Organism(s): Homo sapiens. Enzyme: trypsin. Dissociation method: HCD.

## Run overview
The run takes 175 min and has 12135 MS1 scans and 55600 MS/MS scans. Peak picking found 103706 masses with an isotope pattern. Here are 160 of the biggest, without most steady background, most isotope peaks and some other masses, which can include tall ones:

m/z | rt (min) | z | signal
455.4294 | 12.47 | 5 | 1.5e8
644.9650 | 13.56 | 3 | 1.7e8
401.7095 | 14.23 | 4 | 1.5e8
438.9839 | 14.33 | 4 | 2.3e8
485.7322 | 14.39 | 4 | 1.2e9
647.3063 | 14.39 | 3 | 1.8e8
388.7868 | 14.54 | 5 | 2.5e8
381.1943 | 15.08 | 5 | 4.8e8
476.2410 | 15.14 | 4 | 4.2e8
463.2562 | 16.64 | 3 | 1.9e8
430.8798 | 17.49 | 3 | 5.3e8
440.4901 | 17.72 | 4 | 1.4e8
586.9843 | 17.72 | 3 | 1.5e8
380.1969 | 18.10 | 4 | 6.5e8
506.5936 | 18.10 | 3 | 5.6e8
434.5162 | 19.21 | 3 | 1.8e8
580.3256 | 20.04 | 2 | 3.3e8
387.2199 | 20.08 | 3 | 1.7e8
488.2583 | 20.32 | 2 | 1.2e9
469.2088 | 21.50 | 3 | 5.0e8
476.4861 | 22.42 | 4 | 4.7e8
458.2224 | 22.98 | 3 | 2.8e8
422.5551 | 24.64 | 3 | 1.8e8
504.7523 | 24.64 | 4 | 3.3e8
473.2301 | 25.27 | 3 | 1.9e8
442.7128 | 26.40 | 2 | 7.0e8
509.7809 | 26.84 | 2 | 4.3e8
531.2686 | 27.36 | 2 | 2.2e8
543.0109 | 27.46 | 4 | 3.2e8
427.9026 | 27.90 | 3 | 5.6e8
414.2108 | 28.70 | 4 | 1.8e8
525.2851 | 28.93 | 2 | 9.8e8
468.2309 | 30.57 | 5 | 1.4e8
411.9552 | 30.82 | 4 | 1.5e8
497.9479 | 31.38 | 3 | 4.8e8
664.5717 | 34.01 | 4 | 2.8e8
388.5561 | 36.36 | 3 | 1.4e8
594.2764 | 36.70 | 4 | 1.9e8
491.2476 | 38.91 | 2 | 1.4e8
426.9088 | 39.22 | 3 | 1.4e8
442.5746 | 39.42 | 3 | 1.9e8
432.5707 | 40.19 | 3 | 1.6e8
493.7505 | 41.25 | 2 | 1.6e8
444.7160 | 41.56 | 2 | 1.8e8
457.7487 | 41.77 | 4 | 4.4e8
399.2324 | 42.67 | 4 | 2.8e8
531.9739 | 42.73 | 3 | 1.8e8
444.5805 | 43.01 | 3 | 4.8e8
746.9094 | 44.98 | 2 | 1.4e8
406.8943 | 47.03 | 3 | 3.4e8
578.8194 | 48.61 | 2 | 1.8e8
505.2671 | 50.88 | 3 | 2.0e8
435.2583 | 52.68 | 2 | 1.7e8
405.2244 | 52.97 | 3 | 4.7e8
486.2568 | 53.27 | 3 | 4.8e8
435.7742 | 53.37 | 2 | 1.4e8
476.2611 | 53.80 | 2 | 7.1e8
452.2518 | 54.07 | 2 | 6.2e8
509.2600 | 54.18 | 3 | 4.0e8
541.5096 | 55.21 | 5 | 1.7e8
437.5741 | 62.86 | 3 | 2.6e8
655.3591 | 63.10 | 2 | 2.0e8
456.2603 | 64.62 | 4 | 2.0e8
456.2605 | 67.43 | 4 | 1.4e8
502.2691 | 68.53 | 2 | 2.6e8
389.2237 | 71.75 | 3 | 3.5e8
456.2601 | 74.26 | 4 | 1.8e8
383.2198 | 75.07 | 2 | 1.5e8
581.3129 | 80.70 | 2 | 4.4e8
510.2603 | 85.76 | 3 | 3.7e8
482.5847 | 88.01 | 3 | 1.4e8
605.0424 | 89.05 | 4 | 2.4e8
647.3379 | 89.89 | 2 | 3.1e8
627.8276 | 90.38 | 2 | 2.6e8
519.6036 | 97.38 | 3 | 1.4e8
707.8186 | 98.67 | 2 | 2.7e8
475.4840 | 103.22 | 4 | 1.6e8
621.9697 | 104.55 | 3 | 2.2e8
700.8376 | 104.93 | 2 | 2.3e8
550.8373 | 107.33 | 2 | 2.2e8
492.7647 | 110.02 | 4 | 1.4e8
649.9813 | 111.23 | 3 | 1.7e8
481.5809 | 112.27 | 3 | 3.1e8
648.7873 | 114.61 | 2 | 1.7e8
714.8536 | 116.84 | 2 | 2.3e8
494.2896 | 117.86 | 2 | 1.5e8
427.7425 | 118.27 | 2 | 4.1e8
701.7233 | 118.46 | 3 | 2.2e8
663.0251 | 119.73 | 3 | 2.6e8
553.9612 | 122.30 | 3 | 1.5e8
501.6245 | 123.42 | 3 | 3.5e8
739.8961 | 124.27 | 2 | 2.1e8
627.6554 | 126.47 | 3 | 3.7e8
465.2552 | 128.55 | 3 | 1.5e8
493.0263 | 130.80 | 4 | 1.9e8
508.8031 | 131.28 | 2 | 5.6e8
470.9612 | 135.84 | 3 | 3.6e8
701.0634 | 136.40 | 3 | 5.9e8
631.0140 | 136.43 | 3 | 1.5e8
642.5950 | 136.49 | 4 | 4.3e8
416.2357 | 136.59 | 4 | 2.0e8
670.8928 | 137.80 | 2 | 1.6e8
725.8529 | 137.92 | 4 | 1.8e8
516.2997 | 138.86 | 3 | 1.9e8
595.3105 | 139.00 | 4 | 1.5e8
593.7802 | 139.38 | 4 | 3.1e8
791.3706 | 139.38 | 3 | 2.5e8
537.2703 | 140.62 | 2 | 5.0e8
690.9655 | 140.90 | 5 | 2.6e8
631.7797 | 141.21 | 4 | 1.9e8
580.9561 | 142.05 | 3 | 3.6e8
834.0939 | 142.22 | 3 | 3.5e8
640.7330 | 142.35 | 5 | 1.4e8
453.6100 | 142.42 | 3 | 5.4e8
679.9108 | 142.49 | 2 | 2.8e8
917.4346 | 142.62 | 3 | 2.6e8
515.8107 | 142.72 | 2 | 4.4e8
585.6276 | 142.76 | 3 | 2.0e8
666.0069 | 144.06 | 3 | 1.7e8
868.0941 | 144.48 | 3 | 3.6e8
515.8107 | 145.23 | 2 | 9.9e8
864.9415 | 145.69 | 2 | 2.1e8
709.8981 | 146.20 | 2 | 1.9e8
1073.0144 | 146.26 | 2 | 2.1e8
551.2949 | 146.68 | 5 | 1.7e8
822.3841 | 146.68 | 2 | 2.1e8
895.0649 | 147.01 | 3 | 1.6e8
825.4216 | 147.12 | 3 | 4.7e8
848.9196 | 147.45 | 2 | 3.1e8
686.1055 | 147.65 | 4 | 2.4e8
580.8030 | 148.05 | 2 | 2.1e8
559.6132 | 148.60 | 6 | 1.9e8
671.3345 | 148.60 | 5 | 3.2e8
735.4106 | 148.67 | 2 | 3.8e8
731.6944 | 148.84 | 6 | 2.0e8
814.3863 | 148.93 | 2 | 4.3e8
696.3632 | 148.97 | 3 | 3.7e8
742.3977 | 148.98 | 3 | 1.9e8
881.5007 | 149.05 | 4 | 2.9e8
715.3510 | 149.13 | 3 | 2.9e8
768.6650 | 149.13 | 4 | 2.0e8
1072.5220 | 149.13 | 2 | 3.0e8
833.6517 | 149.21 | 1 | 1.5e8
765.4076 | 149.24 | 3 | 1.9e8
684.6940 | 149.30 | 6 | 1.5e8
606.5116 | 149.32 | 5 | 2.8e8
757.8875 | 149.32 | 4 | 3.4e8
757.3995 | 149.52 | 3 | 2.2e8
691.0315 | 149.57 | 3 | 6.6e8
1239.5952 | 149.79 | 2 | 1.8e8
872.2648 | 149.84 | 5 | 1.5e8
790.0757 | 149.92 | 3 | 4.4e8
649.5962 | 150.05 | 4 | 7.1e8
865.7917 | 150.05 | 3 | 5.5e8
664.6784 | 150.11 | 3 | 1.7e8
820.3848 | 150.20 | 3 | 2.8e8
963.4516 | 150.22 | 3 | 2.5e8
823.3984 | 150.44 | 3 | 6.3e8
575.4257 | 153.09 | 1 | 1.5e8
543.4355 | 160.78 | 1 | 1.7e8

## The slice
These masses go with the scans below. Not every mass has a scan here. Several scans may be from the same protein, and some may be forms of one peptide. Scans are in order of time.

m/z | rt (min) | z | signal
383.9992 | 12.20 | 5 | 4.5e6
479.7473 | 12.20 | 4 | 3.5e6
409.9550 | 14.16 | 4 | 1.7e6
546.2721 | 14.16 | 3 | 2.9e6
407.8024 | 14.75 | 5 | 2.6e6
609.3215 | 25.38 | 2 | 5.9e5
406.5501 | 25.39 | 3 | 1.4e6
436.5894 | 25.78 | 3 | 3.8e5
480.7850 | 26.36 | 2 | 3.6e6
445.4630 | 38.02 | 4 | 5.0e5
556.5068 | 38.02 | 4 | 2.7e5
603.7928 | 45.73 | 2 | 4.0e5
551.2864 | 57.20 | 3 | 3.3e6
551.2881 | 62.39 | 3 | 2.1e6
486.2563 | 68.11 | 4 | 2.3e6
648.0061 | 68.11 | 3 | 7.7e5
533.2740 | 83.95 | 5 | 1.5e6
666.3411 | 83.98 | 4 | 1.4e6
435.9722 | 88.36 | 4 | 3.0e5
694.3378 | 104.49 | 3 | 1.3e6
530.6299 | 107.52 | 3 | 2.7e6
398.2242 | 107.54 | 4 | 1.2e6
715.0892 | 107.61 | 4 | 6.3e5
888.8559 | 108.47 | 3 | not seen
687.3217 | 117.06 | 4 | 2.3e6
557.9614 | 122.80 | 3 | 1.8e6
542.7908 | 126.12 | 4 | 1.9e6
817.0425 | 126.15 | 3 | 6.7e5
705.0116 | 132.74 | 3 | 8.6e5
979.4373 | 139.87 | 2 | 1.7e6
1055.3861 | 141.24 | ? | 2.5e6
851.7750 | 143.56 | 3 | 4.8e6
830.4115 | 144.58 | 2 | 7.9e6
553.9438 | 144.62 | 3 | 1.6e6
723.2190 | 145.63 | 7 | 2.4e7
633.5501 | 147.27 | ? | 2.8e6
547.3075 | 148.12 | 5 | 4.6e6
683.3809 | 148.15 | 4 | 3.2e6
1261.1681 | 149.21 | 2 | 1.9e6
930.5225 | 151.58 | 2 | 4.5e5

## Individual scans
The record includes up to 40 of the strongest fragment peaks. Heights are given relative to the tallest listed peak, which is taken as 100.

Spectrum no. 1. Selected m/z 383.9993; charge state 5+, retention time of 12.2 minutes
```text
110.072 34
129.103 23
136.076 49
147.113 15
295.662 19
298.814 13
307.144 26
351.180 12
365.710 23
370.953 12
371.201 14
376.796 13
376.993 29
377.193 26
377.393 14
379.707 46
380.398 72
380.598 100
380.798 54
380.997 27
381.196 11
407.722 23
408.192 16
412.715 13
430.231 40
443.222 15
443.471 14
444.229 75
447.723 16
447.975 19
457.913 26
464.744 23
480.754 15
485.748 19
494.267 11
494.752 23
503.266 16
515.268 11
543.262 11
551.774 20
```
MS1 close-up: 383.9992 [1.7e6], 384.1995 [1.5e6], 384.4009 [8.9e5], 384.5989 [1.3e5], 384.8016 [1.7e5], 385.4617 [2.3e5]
Match: YNRRPAETNLRHTC(cam)K (99%)
From: Glutamine synthetase (GLUL, P15104)
Matched peaks: 110.072 is H immonium; 129.103 is y1-H2O; 136.076 is Y immonium; 147.113 is y1; 295.662 is b4 2+; 307.144 is y2; 351.180 is y5 2+; 379.707 is b6 2+; 380.398 is precursor-H2O 5+; 380.598 is precursor-NH3 5+; 380.798 is precursor-NH3 5+ iso1; 380.997 is precursor-NH3 5+ iso2; 381.196 is precursor-NH3 5+ iso3; 407.722 is y6 2+; 408.192 is y3; 444.229 is b7 2+; 457.913 is b11 3+; 464.744 is y7 2+; 485.748 is b8-H2O 2+; 494.752 is b8 2+; 515.268 is y8 2+; 543.262 is b9-NH3 2+; 551.774 is b9 2+

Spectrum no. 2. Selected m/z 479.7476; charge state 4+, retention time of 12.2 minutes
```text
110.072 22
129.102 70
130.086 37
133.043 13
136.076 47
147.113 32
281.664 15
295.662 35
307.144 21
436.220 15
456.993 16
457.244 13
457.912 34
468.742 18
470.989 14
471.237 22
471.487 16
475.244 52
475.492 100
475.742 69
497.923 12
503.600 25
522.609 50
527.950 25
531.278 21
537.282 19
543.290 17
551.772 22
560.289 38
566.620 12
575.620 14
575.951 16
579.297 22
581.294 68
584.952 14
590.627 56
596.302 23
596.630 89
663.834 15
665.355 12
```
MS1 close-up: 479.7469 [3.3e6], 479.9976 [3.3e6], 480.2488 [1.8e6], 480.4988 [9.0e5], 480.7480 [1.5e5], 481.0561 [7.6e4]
Same neutral mass as scan 1, in a different charge state and at about the same time. Shared peaks include scan 1's b4 2+, b9 2+, b11 3+, y1 and y2.
Match: YNRRPAETNLRHTC(cam)K (90%)
From: Glutamine synthetase (GLUL, P15104)
Matched peaks: 110.072 is H immonium; 129.102 is y1-H2O; 130.086 is y1-NH3; 133.043 is C(cam) immonium; 136.076 is Y immonium; 147.113 is y1; 295.662 is b4 2+; 307.144 is y2; 457.912 is b11 3+; 475.244 is precursor-H2O 4+; 475.492 is precursor-NH3 4+; 475.742 is precursor-NH3 4+ iso1; 503.600 is b12 3+; 537.282 is b13 3+; 551.772 is b9 2+; 590.627 is b14 3+; 663.834 is y11 2+

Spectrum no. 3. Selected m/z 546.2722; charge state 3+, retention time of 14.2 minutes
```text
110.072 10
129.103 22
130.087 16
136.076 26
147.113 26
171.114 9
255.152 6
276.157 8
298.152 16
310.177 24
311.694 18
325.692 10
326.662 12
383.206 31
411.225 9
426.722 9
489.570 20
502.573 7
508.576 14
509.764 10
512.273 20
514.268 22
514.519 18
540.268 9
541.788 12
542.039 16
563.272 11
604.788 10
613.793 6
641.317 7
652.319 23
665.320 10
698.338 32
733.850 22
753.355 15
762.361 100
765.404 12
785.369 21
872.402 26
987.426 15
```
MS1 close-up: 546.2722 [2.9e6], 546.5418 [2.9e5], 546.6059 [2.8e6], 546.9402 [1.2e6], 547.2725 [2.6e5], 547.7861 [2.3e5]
Match: IGHRSVDSSGETTYK (90%)
From: Phosphatidylinositol 4-phosphate 5-kinase type-1 alpha (PIP5K1A, Q99755)
Matched peaks: 110.072 is H immonium; 129.103 is y1-H2O; 130.087 is y1-NH3; 136.076 is Y immonium; 147.113 is y1; 171.114 is b2; 276.157 is b5 2+; 310.177 is y2; 325.692 is b6 2+; 383.206 is b7 2+; 411.225 is y3; 426.722 is b8 2+; 489.570 is y13 3+; 508.576 is y14 3+; 512.273 is y4; 540.268 is precursor-H2O 3+; 563.272 is b11 2+; 604.788 is b12-H2O 2+; 613.793 is b12 2+; 641.317 is y5; 665.320 is y12 2+; 698.338 is y6; 733.850 is y13 2+; 753.355 is y14-H2O 2+; 762.361 is y14 2+; 765.404 is b7; 785.369 is y7; 872.402 is y8; 987.426 is y9

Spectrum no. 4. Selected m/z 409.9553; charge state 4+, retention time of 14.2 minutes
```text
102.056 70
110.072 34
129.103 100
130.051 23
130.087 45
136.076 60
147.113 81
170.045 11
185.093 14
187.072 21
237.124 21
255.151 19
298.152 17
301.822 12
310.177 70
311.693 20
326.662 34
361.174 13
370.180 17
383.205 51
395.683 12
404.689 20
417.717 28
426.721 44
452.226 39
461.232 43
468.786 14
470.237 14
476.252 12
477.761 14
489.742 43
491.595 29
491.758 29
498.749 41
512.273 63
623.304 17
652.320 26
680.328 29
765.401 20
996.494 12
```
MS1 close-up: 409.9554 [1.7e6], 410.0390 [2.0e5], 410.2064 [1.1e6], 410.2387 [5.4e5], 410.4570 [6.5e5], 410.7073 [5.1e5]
The same neutral mass as scan 3, at another charge and at about the same time. The peaks in common include that scan's b7, b7 2+, b8 2+, y1, y2 and y4.
Match: IGHRSVDSSGETTYK (99%)
From: Phosphatidylinositol 4-phosphate 5-kinase type-1 alpha (PIP5K1A, Q99755)
Matched peaks: 102.056 is E immonium; 110.072 is H immonium; 129.103 is y1-H2O; 130.087 is y1-NH3; 136.076 is Y immonium; 147.113 is y1; 187.072 is int GE; 310.177 is y2; 383.205 is b7 2+; 417.717 is b8-H2O 2+; 426.721 is b8 2+; 461.232 is b9-H2O 2+; 470.237 is b9 2+; 489.742 is b10-H2O 2+; 498.749 is b10 2+; 512.273 is y4; 623.304 is y5-H2O; 680.328 is y6-H2O; 765.401 is b7; 996.494 is b10

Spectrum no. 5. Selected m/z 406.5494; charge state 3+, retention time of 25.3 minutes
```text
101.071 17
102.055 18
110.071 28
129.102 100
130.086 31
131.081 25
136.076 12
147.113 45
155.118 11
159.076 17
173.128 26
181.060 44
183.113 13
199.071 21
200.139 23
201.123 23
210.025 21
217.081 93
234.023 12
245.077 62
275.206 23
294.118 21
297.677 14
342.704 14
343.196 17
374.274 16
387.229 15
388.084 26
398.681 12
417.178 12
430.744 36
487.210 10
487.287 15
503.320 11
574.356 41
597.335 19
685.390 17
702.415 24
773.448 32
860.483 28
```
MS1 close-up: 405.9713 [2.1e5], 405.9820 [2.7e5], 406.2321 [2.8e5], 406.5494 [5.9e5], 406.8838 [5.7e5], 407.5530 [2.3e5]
Match: DELSAQAEVKK (99%)
From: Spectrin beta chain, non-erythrocytic 2 (SPTBN2, O15020)
Matched peaks: 101.071 is Q immonium; 102.055 is E immonium; 129.102 is y1-H2O; 130.086 is y1-NH3; 131.081 is int SA-CO; 147.113 is y1; 159.076 is int SA; 173.128 is int LS-CO; 183.113 is int LS-H2O; 201.123 is int LS; 217.081 is a2; 245.077 is b2; 275.206 is y2; 342.704 is y6-H2O 2+; 343.196 is y6-NH3 2+; 374.274 is y3; 387.229 is y7 2+; 430.744 is y8 2+; 487.287 is y9 2+; 503.320 is y4; 574.356 is y5; 685.390 is y6-NH3; 702.415 is y6; 773.448 is y7; 860.483 is y8

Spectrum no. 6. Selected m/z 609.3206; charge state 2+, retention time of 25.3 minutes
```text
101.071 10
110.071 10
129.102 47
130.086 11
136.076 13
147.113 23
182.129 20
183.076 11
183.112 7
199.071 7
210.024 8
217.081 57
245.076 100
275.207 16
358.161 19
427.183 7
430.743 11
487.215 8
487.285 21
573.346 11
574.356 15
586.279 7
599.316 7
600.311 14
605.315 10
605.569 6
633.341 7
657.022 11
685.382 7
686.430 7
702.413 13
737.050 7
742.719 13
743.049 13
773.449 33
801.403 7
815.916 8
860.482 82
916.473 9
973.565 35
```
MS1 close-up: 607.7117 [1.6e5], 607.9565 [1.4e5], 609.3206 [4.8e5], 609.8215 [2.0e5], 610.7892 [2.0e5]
The same neutral mass as scan 5, in a different charge state and at about the same time. The peaks in common include that scan's y1, y2, y5, y6, y7, y8, y8 2+ and y9 2+.
Match: DELSAQAEVKK (99%)
From: Spectrin beta chain, non-erythrocytic 2 (SPTBN2, O15020)
Matched peaks: 101.071 is Q immonium; 129.102 is y1-H2O; 130.086 is y1-NH3; 147.113 is y1; 217.081 is a2; 245.076 is b2; 275.207 is y2; 358.161 is b3; 427.183 is b4-H2O; 430.743 is y8 2+; 487.285 is y9 2+; 574.356 is y5; 600.311 is precursor-H2O 2+; 685.382 is y6-NH3; 702.413 is y6; 773.449 is y7; 860.482 is y8; 973.565 is y9

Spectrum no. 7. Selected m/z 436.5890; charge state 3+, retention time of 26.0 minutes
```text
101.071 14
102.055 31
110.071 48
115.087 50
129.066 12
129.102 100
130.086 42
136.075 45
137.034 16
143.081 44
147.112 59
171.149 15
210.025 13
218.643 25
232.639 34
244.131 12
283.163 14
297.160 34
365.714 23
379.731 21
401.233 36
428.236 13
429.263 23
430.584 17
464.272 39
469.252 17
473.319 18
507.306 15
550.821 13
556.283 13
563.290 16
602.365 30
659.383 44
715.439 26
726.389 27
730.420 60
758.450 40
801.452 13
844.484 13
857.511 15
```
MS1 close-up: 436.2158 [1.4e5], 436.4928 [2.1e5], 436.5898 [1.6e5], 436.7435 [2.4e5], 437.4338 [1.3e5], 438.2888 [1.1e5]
Match: RLGHELELRGK (99%)
From: Spectrin beta chain, non-erythrocytic 2 (SPTBN2, O15020)
Matched peaks: 102.055 is E immonium; 110.071 is H immonium; 129.102 is y1-H2O; 130.086 is y1-NH3; 147.112 is y1; 232.639 is b4 2+; 297.160 is b5 2+; 430.584 is precursor-H2O 3+; 464.272 is b4; 473.319 is y4; 602.365 is y5; 715.439 is y6; 844.484 is y7

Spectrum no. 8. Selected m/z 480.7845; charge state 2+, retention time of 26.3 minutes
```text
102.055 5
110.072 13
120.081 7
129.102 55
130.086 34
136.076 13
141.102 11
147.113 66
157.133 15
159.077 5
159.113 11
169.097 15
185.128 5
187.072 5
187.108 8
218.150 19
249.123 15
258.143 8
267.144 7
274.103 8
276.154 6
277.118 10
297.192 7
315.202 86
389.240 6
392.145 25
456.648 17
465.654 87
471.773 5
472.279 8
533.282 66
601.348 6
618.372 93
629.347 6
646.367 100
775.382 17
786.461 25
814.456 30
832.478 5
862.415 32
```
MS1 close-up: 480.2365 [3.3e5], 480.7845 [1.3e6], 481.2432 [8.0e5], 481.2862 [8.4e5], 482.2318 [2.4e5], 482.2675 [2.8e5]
Match: RFTQIPAK (99%)
From: Calmodulin-regulated spectrin-associated protein 3 (CAMSAP3, Q9P1Y5)
Matched peaks: 120.081 is F immonium; 129.102 is y1-H2O; 130.086 is y1-NH3; 141.102 is int PA-CO; 147.113 is y1; 169.097 is int PA; 218.150 is y2; 249.123 is int FT; 258.143 is b4-H2O 2+; 267.144 is b4 2+; 297.192 is y3-H2O; 315.202 is y3; 533.282 is b4; 618.372 is a5; 646.367 is b5; 786.461 is a7; 814.456 is b7

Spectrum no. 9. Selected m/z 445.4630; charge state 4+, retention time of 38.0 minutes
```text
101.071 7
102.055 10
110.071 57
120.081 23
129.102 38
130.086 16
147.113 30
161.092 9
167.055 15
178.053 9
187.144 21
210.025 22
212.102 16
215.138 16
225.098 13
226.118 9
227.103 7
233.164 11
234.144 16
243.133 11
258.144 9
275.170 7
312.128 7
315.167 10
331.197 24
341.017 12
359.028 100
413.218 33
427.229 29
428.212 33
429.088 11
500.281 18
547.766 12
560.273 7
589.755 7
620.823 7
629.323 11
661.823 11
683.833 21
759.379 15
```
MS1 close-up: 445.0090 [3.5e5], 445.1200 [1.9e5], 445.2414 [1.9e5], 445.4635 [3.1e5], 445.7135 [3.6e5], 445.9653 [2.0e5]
Match: TSSHPEMLHGMAPQQK (90%)
From: Muscular LMNA-interacting protein (MLIP, Q5VWP3)
Matched peaks: 101.071 is Q immonium; 102.055 is E immonium; 110.071 is H immonium; 129.102 is y1-H2O; 130.086 is y1-NH3; 147.113 is y1; 161.092 is a2; 258.144 is y2-NH3; 275.170 is y2; 312.128 is int SSH; 500.281 is y4; 683.833 is y12 2+; 759.379 is y7

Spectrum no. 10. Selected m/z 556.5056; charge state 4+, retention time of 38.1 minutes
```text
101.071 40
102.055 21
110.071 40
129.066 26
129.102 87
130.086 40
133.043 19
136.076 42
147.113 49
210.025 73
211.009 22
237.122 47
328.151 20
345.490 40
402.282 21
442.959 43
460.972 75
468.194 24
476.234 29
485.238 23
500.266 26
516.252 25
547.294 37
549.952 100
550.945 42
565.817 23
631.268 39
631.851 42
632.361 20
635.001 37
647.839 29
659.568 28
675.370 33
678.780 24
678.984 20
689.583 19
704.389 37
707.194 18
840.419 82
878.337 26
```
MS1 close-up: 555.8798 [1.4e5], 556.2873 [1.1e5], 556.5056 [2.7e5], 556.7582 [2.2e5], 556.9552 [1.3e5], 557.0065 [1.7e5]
Match: RAGSSGN(deam)SC(cam)ITYQPSVSGEHK (70%)
From: Phosphatidylinositol 4-phosphate 5-kinase type-1 alpha (PIP5K1A, Q99755), if the peptide is right
Matched peaks: 101.071 is Q immonium; 102.055 is E immonium; 110.071 is H immonium; 129.102 is y1-H2O; 130.086 is y1-NH3; 133.043 is C(cam) immonium; 136.076 is Y immonium; 147.113 is y1; 476.234 is y9-NH3 2+; 516.252 is b6; 631.268 is b7; 840.419 is y8; 878.337 is b9

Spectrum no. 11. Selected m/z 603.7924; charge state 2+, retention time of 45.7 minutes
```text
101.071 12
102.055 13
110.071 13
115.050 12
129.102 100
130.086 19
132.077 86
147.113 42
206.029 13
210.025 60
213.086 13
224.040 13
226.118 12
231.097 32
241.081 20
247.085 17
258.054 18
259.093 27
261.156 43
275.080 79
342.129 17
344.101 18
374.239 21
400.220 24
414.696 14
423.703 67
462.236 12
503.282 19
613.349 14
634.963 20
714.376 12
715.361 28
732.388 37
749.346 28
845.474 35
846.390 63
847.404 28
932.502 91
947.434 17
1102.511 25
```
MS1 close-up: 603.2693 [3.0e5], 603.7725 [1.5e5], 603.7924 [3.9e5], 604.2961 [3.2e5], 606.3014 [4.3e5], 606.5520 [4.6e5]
Match: NC(cam)SLQTELNK (99%)
From: Centriolar coiled-coil protein of 110 kDa (CCP110, O43303)
Matched peaks: 101.071 is Q immonium; 102.055 is E immonium; 129.102 is y1-H2O; 130.086 is y1-NH3; 147.113 is y1; 247.085 is a2; 258.054 is b2-NH3; 261.156 is y2; 275.080 is b2; 344.101 is b3-H2O; 374.239 is y3; 503.282 is y4; 714.376 is y6-H2O; 715.361 is y6-NH3; 732.388 is y6; 845.474 is y7; 932.502 is y8

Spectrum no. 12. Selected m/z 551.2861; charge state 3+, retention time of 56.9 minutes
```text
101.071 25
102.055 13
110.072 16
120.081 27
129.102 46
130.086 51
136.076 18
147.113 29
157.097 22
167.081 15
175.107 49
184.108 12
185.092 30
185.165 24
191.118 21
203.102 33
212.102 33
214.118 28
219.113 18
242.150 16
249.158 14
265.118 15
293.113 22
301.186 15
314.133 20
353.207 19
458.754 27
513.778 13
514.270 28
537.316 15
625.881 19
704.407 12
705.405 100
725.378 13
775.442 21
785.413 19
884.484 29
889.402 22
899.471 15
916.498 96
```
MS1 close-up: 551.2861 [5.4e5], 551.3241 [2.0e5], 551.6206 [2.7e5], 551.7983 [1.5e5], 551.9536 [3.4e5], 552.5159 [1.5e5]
Match: TTEYLQPNPAYRAK (90%)
From: Endophilin-A3 (SH3GL3, Q99963)
Matched peaks: 101.071 is Q immonium; 102.055 is E immonium; 129.102 is y1-H2O; 130.086 is y1-NH3; 136.076 is Y immonium; 147.113 is y1; 175.107 is a2; 184.108 is int PN-CO; 185.092 is b2-H2O; 203.102 is b2; 212.102 is int PN; 242.150 is int LQ; 265.118 is int EY-CO; 293.113 is int EY; 314.133 is b3-H2O; 353.207 is y6 2+; 458.754 is y8 2+; 514.270 is y9-NH3 2+; 537.316 is y4; 705.405 is y6; 725.378 is y12 2+; 899.471 is y8-NH3; 916.498 is y8

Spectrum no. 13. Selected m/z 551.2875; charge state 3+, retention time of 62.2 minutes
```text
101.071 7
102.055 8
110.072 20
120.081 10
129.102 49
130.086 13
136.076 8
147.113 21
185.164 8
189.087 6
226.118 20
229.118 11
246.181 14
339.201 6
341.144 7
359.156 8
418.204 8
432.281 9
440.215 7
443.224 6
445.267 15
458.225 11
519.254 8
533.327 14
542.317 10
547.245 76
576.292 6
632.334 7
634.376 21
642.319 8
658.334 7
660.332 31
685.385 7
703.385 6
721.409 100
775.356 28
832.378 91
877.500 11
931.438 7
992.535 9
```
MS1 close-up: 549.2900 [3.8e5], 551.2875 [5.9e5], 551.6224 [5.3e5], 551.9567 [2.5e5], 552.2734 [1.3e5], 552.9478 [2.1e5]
Match: RSSSELN(deam)GVSTTSVVK (99%)
From: Endophilin-A3 (SH3GL3, Q99963)
Matched peaks: 102.055 is E immonium; 129.102 is y1-H2O; 130.086 is y1-NH3; 147.113 is y1; 189.087 is int ST; 229.118 is int LN(deam); 246.181 is y2; 359.156 is int N(deam)GVS; 418.204 is b4; 432.281 is y4; 519.254 is a5; 533.327 is y5; 547.245 is b5; 632.334 is a6; 634.376 is y6; 642.319 is b6-H2O; 660.332 is b6; 721.409 is y7; 775.356 is b7; 832.378 is b8; 877.500 is y9; 931.438 is b9

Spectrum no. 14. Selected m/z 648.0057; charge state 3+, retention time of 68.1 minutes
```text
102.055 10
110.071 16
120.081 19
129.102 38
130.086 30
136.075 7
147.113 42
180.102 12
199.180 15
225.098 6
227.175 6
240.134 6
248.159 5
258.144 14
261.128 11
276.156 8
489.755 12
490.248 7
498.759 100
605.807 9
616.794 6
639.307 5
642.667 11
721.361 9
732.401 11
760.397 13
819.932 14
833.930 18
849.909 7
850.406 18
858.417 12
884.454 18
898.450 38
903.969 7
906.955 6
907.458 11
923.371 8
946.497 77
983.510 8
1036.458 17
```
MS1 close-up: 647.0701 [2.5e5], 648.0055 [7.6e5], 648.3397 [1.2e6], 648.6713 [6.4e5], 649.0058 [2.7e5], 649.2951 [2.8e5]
Match: ILYARDVDQRSTTFEK (90%)
From: COP9 signalosome complex subunit 1 (GPS1, Q13098)
Matched peaks: 102.055 is E immonium; 120.081 is F immonium; 129.102 is y1-H2O; 130.086 is y1-NH3; 136.075 is Y immonium; 147.113 is y1; 199.180 is a2; 227.175 is b2; 258.144 is y2-H2O; 276.156 is y2; 489.755 is y8-H2O 2+; 490.248 is y8-NH3 2+; 498.759 is y8 2+; 605.807 is y10 2+; 732.401 is b6; 760.397 is b13 2+; 833.930 is b14 2+; 849.909 is y14-NH3 2+; 858.417 is y14 2+; 898.450 is b15 2+; 946.497 is b8

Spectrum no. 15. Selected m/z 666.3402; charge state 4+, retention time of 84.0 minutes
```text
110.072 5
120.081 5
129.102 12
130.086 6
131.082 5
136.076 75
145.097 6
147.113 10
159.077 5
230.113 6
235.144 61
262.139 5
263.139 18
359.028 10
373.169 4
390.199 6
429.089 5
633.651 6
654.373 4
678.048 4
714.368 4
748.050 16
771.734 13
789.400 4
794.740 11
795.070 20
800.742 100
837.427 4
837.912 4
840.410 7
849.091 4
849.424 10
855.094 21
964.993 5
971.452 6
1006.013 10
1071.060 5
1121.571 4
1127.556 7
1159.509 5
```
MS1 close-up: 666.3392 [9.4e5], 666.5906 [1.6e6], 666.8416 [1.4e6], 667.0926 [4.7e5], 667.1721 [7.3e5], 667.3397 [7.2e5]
Match: VYSATNVELVTRTRTEHLSDQDK (90%)
From: Ankyrin repeat domain-containing protein 13D (ANKRD13D, Q6ZTN6)
Matched peaks: 110.072 is H immonium; 129.102 is y1-H2O; 130.086 is y1-NH3; 131.082 is int SA-CO; 136.076 is Y immonium; 147.113 is y1; 159.077 is int SA; 235.144 is a2; 262.139 is y2; 263.139 is b2; 373.169 is y3-NH3; 390.199 is y3; 714.368 is y18 3+; 748.050 is y19 3+; 771.734 is y20 3+; 800.742 is y21 3+; 855.094 is y22 3+; 971.452 is y8; 1071.060 is y18 2+; 1121.571 is y19 2+

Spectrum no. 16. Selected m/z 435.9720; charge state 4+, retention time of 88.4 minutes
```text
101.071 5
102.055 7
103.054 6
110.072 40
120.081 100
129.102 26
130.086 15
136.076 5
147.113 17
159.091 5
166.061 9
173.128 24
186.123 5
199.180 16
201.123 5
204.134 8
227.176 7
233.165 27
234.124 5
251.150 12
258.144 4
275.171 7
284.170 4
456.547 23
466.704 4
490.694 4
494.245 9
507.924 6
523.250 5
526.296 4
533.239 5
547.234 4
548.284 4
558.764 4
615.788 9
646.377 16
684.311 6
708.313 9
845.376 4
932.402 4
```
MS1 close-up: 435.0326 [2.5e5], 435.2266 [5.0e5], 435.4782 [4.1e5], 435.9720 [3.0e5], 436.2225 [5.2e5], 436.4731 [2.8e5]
Match: FIIHNALSHC(cam)C(cam)LAGK (99%)
From: Calmodulin-regulated spectrin-associated protein 3 (CAMSAP3, Q9P1Y5)
Matched peaks: 110.072 is H immonium; 120.081 is F immonium; 129.102 is y1-H2O; 130.086 is y1-NH3; 147.113 is y1; 173.128 is int LS-CO; 186.123 is y2-H2O; 199.180 is int II-CO; 201.123 is int LS; 204.134 is y2; 227.176 is int II; 233.165 is a2; 251.150 is int IH; 258.144 is y3-NH3; 275.171 is y3; 456.547 is y12 3+; 466.704 is y8 2+; 494.245 is y13 3+; 523.250 is y9 2+; 548.284 is y5; 558.764 is y10 2+; 615.788 is y11 2+; 684.311 is y12 2+; 708.313 is y6; 845.376 is y7; 932.402 is y8

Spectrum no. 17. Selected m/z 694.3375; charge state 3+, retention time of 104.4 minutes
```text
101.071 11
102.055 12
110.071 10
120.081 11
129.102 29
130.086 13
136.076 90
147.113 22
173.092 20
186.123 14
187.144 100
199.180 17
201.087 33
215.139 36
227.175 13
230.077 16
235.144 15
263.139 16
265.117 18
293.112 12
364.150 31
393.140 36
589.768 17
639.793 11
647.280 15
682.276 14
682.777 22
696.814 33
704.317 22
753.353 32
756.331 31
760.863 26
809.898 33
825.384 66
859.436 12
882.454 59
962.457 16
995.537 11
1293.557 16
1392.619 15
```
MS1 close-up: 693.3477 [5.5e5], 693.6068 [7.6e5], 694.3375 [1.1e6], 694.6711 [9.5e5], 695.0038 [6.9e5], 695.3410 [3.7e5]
Match: AEYVLIVDSEGEDEAASRK (99%)
From: Muscular LMNA-interacting protein (MLIP, Q5VWP3)
Matched peaks: 102.055 is E immonium; 129.102 is y1-H2O; 130.086 is y1-NH3; 136.076 is Y immonium; 147.113 is y1; 173.092 is a2; 201.087 is b2; 364.150 is b3; 589.768 is y11 2+; 647.280 is y12 2+; 696.814 is y13 2+; 753.353 is y14 2+; 809.898 is y15 2+; 859.436 is y16 2+; 962.457 is y9; 1293.557 is y12; 1392.619 is y13

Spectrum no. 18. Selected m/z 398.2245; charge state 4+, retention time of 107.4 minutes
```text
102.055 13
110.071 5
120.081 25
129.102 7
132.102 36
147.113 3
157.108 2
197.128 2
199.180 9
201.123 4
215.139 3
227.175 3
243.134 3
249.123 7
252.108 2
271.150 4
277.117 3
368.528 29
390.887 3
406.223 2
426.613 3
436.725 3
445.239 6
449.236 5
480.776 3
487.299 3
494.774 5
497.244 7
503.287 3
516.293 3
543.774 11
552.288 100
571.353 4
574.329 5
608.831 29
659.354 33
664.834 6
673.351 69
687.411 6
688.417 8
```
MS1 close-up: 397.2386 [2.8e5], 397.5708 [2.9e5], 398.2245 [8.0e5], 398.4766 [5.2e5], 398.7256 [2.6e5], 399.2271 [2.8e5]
Match: RNPEVRHVDLEIL (99%)
From: Proton-coupled zinc antiporter SLC30A9, mitochondrial (SLC30A9, Q6PML9)
Matched peaks: 102.055 is E immonium; 110.071 is H immonium; 132.102 is y1; 215.139 is int LE-CO; 227.175 is y2-H2O; 243.134 is int LE; 249.123 is b4 2+; 271.150 is b2; 368.528 is b9 3+; 406.223 is b10 3+; 436.725 is b7-NH3 2+; 445.239 is b7 2+; 449.236 is b11 3+; 494.774 is b8 2+; 497.244 is b4; 543.774 is b9-NH3 2+; 552.288 is b9 2+; 608.831 is b10 2+; 664.834 is b11-NH3 2+; 673.351 is b11 2+

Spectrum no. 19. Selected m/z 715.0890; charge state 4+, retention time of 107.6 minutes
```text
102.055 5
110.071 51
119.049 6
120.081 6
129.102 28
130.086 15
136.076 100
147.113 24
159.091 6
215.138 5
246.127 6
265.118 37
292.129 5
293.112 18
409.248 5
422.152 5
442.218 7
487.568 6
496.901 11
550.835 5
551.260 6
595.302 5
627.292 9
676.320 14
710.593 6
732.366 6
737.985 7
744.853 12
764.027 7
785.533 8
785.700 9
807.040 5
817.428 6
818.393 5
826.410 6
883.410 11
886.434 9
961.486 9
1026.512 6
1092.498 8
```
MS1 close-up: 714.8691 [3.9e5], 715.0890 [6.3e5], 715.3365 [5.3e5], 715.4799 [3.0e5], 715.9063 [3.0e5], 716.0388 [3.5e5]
Match: ESIRRGHDDLGDHYLDC(cam)GDLSNALK with an M+1 precursor (90%)
From: COP9 signalosome complex subunit 1 (GPS1, Q13098)
Matched peaks: 102.055 is a1; 110.071 is H immonium; 129.102 is y1-H2O; 130.086 is y1-NH3; 136.076 is Y immonium; 147.113 is y1; 496.901 is b13 3+; 551.260 is b14 3+; 627.292 is b16 3+; 676.320 is b12 2+; 710.593 is precursor-NH3 4+; 737.985 is b19 3+; 744.853 is b13 2+; 817.428 is y8; 1092.498 is y10

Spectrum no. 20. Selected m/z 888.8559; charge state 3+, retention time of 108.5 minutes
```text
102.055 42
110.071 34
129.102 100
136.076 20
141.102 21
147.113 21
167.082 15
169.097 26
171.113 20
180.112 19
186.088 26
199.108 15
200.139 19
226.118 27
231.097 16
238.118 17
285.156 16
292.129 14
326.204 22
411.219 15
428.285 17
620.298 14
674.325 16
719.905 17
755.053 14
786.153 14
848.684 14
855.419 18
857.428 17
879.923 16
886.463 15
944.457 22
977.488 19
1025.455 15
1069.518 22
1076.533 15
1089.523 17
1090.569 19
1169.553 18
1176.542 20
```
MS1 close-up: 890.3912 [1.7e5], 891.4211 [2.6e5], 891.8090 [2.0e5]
Match: none found

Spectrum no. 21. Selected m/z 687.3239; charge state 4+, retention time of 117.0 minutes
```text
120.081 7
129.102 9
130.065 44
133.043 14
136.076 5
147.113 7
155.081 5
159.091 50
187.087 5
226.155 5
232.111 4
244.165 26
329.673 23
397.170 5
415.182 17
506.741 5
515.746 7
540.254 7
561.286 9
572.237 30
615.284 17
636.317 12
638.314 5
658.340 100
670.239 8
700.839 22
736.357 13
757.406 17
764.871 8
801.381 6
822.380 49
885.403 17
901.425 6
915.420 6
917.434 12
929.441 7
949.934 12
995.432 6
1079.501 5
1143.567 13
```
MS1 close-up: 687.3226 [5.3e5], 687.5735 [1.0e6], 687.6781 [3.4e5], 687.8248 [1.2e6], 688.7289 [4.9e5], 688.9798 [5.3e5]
Match: SAWRHYQTIQEAGDWC(cam)VPSTEPK (99%)
From: [Pyruvate dehydrogenase (acetyl-transferring)] kinase isozyme 2, mitochondrial (PDK2, Q15119)
Matched peaks: 129.102 is y1-H2O; 133.043 is C(cam) immonium; 136.076 is Y immonium; 147.113 is y1; 159.091 is W immonium; 226.155 is y2-H2O; 244.165 is y2; 329.673 is y6 2+; 415.182 is int PSTE; 506.741 is b8-H2O 2+; 515.746 is b8 2+; 561.286 is y5; 636.317 is b10 2+; 638.314 is b5; 658.340 is y6; 700.839 is b11 2+; 736.357 is b12 2+; 757.406 is y7; 764.871 is b13 2+; 801.381 is b6; 822.380 is b14 2+; 915.420 is b15 2+; 917.434 is y8; 929.441 is b7; 995.432 is b16 2+; 1143.567 is b9

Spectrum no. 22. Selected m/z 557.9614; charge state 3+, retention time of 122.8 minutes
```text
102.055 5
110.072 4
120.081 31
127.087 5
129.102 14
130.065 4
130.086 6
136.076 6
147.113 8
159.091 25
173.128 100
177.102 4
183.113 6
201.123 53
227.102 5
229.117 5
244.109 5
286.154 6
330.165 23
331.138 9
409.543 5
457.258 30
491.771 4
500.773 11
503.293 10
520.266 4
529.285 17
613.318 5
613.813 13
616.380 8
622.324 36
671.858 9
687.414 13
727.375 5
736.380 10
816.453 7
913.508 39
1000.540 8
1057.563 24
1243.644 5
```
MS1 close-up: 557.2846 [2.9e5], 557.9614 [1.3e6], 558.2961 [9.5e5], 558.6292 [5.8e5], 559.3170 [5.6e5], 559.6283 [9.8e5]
Match: SLEVWGSPEALAREK (99%)
From: Proton-coupled zinc antiporter SLC30A9, mitochondrial (SLC30A9, Q6PML9)
Matched peaks: 102.055 is E immonium; 129.102 is y1-H2O; 130.086 is y1-NH3; 147.113 is y1; 159.091 is W immonium; 173.128 is a2; 183.113 is b2-H2O; 201.123 is b2; 227.102 is int PE; 229.117 is int EV; 244.109 is int WG; 286.154 is int VW; 330.165 is b3; 331.138 is int WGS; 457.258 is y8 2+; 491.771 is y9-H2O 2+; 500.773 is y9 2+; 503.293 is y4; 529.285 is y10 2+; 613.318 is y11-H2O 2+; 613.813 is y11-NH3 2+; 616.380 is y5; 622.324 is y11 2+; 671.858 is y12 2+; 687.414 is y6; 727.375 is y13-H2O 2+; 736.380 is y13 2+; 816.453 is y7; 913.508 is y8; 1000.540 is y9; 1057.563 is y10; 1243.644 is y11

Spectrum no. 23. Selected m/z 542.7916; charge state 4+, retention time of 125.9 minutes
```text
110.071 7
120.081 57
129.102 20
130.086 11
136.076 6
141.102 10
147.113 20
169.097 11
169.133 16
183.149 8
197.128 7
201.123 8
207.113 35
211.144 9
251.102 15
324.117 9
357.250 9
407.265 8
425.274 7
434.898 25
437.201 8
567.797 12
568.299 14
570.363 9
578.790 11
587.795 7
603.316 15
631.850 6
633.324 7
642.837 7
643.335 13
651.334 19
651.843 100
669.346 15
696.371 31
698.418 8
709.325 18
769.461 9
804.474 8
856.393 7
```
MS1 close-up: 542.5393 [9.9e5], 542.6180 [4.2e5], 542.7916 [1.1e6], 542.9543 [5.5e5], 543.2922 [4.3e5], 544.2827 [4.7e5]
Match: EDPLLTPVPASENPFREKK with an M+1 precursor (90%)
From: Guanine nucleotide-binding protein G(I)/G(S)/G(O) subunit gamma-2 (GNG2, P59768)
Matched peaks: 120.081 is F immonium; 129.102 is y1-H2O; 130.086 is y1-NH3; 141.102 is int PA-CO; 147.113 is y1; 169.097 is int PA; 169.133 is int PV-CO; 183.149 is int PL-CO; 197.128 is int PV; 211.144 is int PL; 324.117 is b3-H2O; 425.274 is int PLLT; 434.898 is y11 3+; 437.201 is b4-H2O; 567.797 is y9 2+; 568.299 is b5; 603.316 is y10 2+; 642.837 is y11-H2O 2+; 643.335 is y11-NH3 2+; 651.334 is b6-H2O; 651.843 is y11 2+; 669.346 is b6; 804.474 is y6

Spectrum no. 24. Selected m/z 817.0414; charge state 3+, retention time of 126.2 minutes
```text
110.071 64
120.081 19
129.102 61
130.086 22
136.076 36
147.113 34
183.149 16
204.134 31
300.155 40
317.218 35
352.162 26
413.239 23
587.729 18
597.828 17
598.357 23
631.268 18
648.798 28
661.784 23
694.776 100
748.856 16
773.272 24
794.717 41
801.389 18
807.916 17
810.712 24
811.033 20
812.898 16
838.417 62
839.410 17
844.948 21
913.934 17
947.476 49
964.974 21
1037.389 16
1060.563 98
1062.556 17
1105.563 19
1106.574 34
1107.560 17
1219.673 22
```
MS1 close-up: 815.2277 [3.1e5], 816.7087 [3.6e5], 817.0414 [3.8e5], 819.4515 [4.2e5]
Match: no confident match

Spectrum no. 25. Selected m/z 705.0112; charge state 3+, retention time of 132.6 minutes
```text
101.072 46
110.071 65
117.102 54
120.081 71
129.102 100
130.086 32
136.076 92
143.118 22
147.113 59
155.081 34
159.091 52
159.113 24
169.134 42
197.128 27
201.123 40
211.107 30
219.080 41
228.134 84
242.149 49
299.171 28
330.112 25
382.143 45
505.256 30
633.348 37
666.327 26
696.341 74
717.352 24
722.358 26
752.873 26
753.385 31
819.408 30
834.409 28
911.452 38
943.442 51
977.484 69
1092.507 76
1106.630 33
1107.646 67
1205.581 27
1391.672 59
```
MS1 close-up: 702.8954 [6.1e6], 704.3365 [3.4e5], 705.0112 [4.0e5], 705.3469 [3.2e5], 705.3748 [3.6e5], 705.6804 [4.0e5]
Match: VQAM(ox)YIWIDGTGEGLRC(cam)K (99%)
From: Glutamine synthetase (GLUL, P15104)
Matched peaks: 101.072 is Q immonium; 129.102 is y1-H2O; 130.086 is y1-NH3; 136.076 is Y immonium; 147.113 is y1; 159.091 is W immonium; 211.107 is b2-NH3; 219.080 is int AM(ox); 228.134 is b2; 299.171 is b3; 382.143 is int AM(ox)Y; 633.348 is y5; 696.341 is y12 2+; 722.358 is b6; 752.873 is y13 2+; 819.408 is y7; 834.409 is y14 2+; 911.452 is y16-CH4SO 2+; 943.442 is y16 2+; 977.484 is y9; 1092.507 is y10; 1205.581 is y11; 1391.672 is y12

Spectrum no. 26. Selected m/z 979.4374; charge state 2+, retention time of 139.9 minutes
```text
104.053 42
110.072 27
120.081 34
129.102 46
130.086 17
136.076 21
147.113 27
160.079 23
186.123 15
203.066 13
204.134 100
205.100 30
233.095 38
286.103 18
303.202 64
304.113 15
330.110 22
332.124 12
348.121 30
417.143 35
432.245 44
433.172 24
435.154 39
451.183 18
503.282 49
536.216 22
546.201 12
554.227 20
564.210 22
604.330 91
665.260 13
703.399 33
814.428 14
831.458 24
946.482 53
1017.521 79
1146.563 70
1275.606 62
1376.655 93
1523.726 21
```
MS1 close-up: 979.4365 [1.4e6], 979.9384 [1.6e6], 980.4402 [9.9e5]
Match: MTDSFTEQ(deam)ADQVTAEVGK (99%)
From: Dihydropteridine reductase (QDPR, P09417)
Matched peaks: 104.053 is M immonium; 120.081 is F immonium; 129.102 is y1-H2O; 130.086 is y1-NH3; 147.113 is y1; 186.123 is y2-H2O; 203.066 is int DS; 204.134 is y2; 205.100 is a2; 233.095 is b2; 286.103 is int TDS-H2O; 303.202 is y3; 304.113 is int TDS; 330.110 is b3-H2O; 348.121 is b3; 417.143 is b4-H2O; 432.245 is y4; 435.154 is b4; 451.183 is int TDSF; 503.282 is y5; 564.210 is b5-H2O; 604.330 is y6; 665.260 is b6-H2O; 703.399 is y7; 814.428 is y8-NH3; 831.458 is y8; 946.482 is y9; 1017.521 is y10; 1146.563 is y11; 1275.606 is y12; 1376.655 is y13; 1523.726 is y14

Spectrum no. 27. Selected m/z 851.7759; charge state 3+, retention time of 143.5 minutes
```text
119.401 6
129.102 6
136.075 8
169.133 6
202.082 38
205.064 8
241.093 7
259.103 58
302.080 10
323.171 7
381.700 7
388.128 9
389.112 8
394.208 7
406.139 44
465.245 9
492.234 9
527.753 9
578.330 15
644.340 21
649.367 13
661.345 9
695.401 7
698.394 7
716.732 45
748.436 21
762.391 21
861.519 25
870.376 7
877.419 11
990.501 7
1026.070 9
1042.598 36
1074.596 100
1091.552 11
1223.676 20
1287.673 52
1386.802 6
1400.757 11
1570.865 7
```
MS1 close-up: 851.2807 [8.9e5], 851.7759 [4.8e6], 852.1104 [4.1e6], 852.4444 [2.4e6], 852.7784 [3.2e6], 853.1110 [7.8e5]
Match: NSGM(ox)PPGAAAIAVLPVTLDTPM(ox)NRK (99%)
From: Dihydropteridine reductase (QDPR, P09417)
Matched peaks: 129.102 is y1-H2O; 202.082 is b2; 205.064 is int GM(ox); 241.093 is b3-H2O; 259.103 is b3; 323.171 is int PPGA; 381.700 is y6 2+; 388.128 is b4-H2O; 389.112 is b4-NH3; 394.208 is int PPGAA; 406.139 is b4; 465.245 is int PPGAAA; 644.340 is y11 2+; 661.345 is y5; 698.394 is y6-CH4SO; 762.391 is y6; 870.376 is b10; 877.419 is y7; 990.501 is y8; 1026.070 is y20 2+; 1042.598 is y21-CH4SO 2+; 1074.596 is y21 2+; 1091.552 is y9; 1223.676 is y11-CH4SO; 1287.673 is y11; 1400.757 is y12; 1570.865 is y14

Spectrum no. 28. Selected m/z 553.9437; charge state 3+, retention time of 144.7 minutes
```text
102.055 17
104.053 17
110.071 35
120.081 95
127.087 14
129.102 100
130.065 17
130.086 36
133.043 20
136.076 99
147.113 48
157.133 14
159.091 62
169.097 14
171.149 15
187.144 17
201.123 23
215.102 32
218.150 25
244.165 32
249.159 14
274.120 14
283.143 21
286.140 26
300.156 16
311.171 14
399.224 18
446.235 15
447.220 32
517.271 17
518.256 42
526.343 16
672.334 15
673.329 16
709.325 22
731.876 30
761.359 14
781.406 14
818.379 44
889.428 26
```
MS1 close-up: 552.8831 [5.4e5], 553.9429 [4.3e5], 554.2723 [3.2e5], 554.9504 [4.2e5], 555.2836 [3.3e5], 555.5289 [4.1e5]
Match: VDAILC(cam)VAGGWAGGN(deam)AK (95%)
From: Dihydropteridine reductase (QDPR, P09417)
Matched peaks: 129.102 is y1-H2O; 130.086 is y1-NH3; 133.043 is C(cam) immonium; 147.113 is y1; 159.091 is W immonium; 201.123 is y2-NH3; 215.102 is b2; 218.150 is y2; 286.140 is b3; 300.156 is int DAI; 399.224 is b4; 447.220 is y5; 518.256 is y6; 672.334 is b6; 761.359 is y8; 818.379 is y9

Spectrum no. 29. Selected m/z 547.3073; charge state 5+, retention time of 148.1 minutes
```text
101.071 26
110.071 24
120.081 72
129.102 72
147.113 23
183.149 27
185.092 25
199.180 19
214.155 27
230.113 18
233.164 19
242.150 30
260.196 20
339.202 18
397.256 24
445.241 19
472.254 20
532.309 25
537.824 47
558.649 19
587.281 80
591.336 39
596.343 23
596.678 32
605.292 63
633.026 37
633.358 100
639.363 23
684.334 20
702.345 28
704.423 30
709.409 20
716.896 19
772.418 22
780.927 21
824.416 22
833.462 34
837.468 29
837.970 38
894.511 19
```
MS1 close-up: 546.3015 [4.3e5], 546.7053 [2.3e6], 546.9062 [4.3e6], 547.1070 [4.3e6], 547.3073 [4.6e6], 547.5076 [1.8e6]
Match: QTFIDPLQLLQDKDLKEIGHHLK with an M+3 precursor (98%)
From: Endophilin-A3 (SH3GL3, Q99963)
Matched peaks: 101.071 is a1; 110.071 is H immonium; 120.081 is F immonium; 129.102 is y1-H2O; 147.113 is y1; 214.155 is int LQ-CO; 230.113 is b2; 242.150 is int LQ; 260.196 is y2; 339.202 is int PLQ; 397.256 is y3; 472.254 is b4-H2O; 537.824 is y9 2+; 558.649 is y14 3+; 587.281 is b5-H2O; 591.336 is y5; 596.343 is y15 3+; 596.678 is y15 3+ iso1; 605.292 is b5; 684.334 is b6-H2O; 702.345 is b6; 704.423 is y6; 716.896 is y12 2+; 772.418 is y13-NH3 2+; 780.927 is y13 2+; 833.462 is y7; 837.468 is y14 2+; 837.970 is y14 2+ iso1

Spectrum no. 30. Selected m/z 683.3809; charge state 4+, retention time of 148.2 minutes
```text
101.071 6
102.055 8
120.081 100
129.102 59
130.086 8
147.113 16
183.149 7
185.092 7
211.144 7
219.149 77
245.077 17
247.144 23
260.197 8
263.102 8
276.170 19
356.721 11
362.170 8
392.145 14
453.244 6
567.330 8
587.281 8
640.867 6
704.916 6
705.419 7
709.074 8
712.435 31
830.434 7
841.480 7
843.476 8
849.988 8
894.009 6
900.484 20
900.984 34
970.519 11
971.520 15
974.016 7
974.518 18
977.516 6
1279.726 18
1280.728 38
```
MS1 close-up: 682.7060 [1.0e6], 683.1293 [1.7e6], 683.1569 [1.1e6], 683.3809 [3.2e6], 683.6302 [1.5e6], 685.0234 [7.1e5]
Match: QTFIDPLQLLQDKDLKEIGHHLK with an M+1 precursor (60%)
From: Endophilin-A3 (SH3GL3, Q99963), if the peptide is right
Matched peaks: 101.071 is a1; 102.055 is E immonium; 120.081 is F immonium; 129.102 is y1-H2O; 130.086 is y1-NH3; 147.113 is y1; 260.197 is y2; 587.281 is b5-H2O; 709.074 is y18 3+; 894.009 is y15 2+; 1279.726 is b11-H2O; 1280.728 is b11-H2O iso1

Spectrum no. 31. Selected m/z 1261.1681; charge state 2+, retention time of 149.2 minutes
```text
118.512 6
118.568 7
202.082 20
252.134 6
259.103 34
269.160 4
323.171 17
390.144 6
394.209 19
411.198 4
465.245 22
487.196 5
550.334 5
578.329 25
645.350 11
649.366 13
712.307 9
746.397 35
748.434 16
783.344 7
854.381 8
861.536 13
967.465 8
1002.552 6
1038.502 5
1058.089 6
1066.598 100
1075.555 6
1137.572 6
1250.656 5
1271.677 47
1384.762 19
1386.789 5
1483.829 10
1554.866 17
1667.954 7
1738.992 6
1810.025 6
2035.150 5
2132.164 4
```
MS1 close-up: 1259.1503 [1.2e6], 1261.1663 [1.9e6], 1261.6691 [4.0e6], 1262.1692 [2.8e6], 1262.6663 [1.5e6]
Match: NSGMPPGAAAIAVLPVTLDTPMNRK (99%)
From: Dihydropteridine reductase (QDPR, P09417)
Matched peaks: 202.082 is b2; 252.134 is int PPG; 259.103 is b3; 323.171 is int PPGA; 390.144 is b4; 394.209 is int PPGAA; 465.245 is int PPGAAA; 487.196 is b5; 645.350 is y5; 712.307 is b8; 746.397 is y6; 783.344 is b9; 854.381 is b10; 967.465 is b11; 1038.502 is b12; 1058.089 is y21-NH3 2+; 1066.598 is y21 2+; 1075.555 is y9; 1137.572 is b13; 1250.656 is b14; 1271.677 is y11; 1384.762 is y12; 1483.829 is y13; 1554.866 is y14; 1667.954 is y15; 1738.992 is y16; 1810.025 is y17; 2035.150 is y20

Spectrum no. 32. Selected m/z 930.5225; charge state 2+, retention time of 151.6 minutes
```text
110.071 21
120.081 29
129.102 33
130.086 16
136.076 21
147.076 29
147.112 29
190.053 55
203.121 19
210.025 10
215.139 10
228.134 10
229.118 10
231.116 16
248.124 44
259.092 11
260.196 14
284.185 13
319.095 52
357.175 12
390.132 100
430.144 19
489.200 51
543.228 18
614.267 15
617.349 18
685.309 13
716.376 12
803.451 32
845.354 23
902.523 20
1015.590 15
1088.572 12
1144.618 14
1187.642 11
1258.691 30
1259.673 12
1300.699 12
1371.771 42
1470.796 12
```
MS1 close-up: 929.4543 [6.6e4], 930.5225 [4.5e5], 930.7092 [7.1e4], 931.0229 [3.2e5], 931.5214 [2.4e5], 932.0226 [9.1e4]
Match: MVIGTMLVKDVIQALTQ (90%)
From: AP-3 complex subunit beta-2 (AP3B2, Q13367)
Matched peaks: 147.076 is y1; 203.121 is a2; 231.116 is b2; 248.124 is y2; 1015.590 is y9; 1088.572 is b10; 1187.642 is b11

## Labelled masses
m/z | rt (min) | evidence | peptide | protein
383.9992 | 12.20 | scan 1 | YNRRPAETNLRHTC(cam)K | GLUL
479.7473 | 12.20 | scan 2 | YNRRPAETNLRHTC(cam)K | GLUL
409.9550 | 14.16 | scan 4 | IGHRSVDSSGETTYK | PIP5K1A
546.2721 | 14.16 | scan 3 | IGHRSVDSSGETTYK | PIP5K1A
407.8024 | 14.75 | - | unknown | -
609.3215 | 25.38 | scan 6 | DELSAQAEVKK | SPTBN2
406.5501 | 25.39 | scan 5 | DELSAQAEVKK | SPTBN2
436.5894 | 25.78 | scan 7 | RLGHELELRGK | SPTBN2
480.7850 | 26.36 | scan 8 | RFTQIPAK | CAMSAP3
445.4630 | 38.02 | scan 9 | TSSHPEMLHGMAPQQK | MLIP
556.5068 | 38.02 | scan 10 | RAGSSGN(deam)SC(cam)ITYQPSVSGEHK (uncertain) | PIP5K1A, if the peptide is right
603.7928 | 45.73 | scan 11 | NC(cam)SLQTELNK | CCP110
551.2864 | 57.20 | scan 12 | TTEYLQPNPAYRAK | SH3GL3
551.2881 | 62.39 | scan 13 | RSSSELN(deam)GVSTTSVVK | SH3GL3
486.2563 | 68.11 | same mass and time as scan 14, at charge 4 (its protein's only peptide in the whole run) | ILYARDVDQRSTTFEK | GPS1 (rests on one peptide)
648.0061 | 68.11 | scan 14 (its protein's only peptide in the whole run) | ILYARDVDQRSTTFEK | GPS1 (rests on one peptide)
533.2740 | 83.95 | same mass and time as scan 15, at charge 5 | VYSATNVELVTRTRTEHLSDQDK | ANKRD13D
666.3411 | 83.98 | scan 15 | VYSATNVELVTRTRTEHLSDQDK | ANKRD13D
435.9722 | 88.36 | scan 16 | FIIHNALSHC(cam)C(cam)LAGK | CAMSAP3
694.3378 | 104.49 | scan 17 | AEYVLIVDSEGEDEAASRK | MLIP
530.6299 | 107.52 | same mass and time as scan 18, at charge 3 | RNPEVRHVDLEIL | SLC30A9
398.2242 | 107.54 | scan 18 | RNPEVRHVDLEIL | SLC30A9
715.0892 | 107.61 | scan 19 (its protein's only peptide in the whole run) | ESIRRGHDDLGDHYLDC(cam)GDLSNALK with an M+1 precursor | GPS1 (rests on one peptide)
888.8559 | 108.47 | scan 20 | unknown | -
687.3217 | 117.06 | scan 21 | SAWRHYQTIQEAGDWC(cam)VPSTEPK | PDK2
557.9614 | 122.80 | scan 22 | SLEVWGSPEALAREK | SLC30A9
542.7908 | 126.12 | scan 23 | EDPLLTPVPASENPFREKK with an M+1 precursor | GNG2
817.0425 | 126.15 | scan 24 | unknown | -
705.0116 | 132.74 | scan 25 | VQAM(ox)YIWIDGTGEGLRC(cam)K | GLUL
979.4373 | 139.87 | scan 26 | MTDSFTEQ(deam)ADQVTAEVGK | QDPR
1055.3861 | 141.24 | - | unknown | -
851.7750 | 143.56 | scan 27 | NSGM(ox)PPGAAAIAVLPVTLDTPM(ox)NRK | QDPR
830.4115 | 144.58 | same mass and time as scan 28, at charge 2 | VDAILC(cam)VAGGWAGGN(deam)AK | QDPR
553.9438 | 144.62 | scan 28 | VDAILC(cam)VAGGWAGGN(deam)AK | QDPR
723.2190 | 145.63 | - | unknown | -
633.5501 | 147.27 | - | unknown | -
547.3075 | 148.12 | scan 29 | QTFIDPLQLLQDKDLKEIGHHLK with an M+3 precursor | SH3GL3
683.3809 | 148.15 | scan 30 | QTFIDPLQLLQDKDLKEIGHHLK with an M+1 precursor (uncertain) | SH3GL3, if the peptide is right
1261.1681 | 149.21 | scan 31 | NSGMPPGAAAIAVLPVTLDTPMNRK | QDPR
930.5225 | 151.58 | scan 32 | MVIGTMLVKDVIQALTQ | AP3B2

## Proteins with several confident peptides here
- Scans 1, 2 and 25: 2 peptides of Glutamine synthetase (GLUL, P15104). These scans cover residues 26-43 and 104-118 of its 373 residues.
- Scans 5, 6 and 7: 2 peptides of Spectrin beta chain, non-erythrocytic 2 (SPTBN2, O15020). These scans cover residues 1572-1582 and 1619-1629 of its 2390 residues.
- Scans 8 and 16: 2 peptides of Calmodulin-regulated spectrin-associated protein 3 (CAMSAP3, Q9P1Y5). These scans cover residues 1123-1137 and 1210-1217 of its 1249 residues.
- Scans 9 and 17: 2 peptides of Muscular LMNA-interacting protein (MLIP, Q5VWP3). These scans cover residues 138-156 and 197-212 of its 993 residues.
- Scans 12, 13 and 29: 3 peptides of Endophilin-A3 (SH3GL3, Q99963). These scans cover residues 54-67, 137-159 and 262-277 of its 347 residues. Scan 30 may belong here too.
- Scans 14 and 19: 2 peptides of COP9 signalosome complex subunit 1 (GPS1, Q13098). These scans cover residues 159-183 and 423-438 of its 491 residues.
- Scans 18 and 22: 2 peptides of Proton-coupled zinc antiporter SLC30A9, mitochondrial (SLC30A9, Q6PML9). These scans cover residues 177-191 and 556-568 of its 568 residues.
- Scans 26, 27, 28 and 31: 3 peptides of Dihydropteridine reductase (QDPR, P09417). These scans cover residues 56-73, 80-96 and 168-192 of its 244 residues.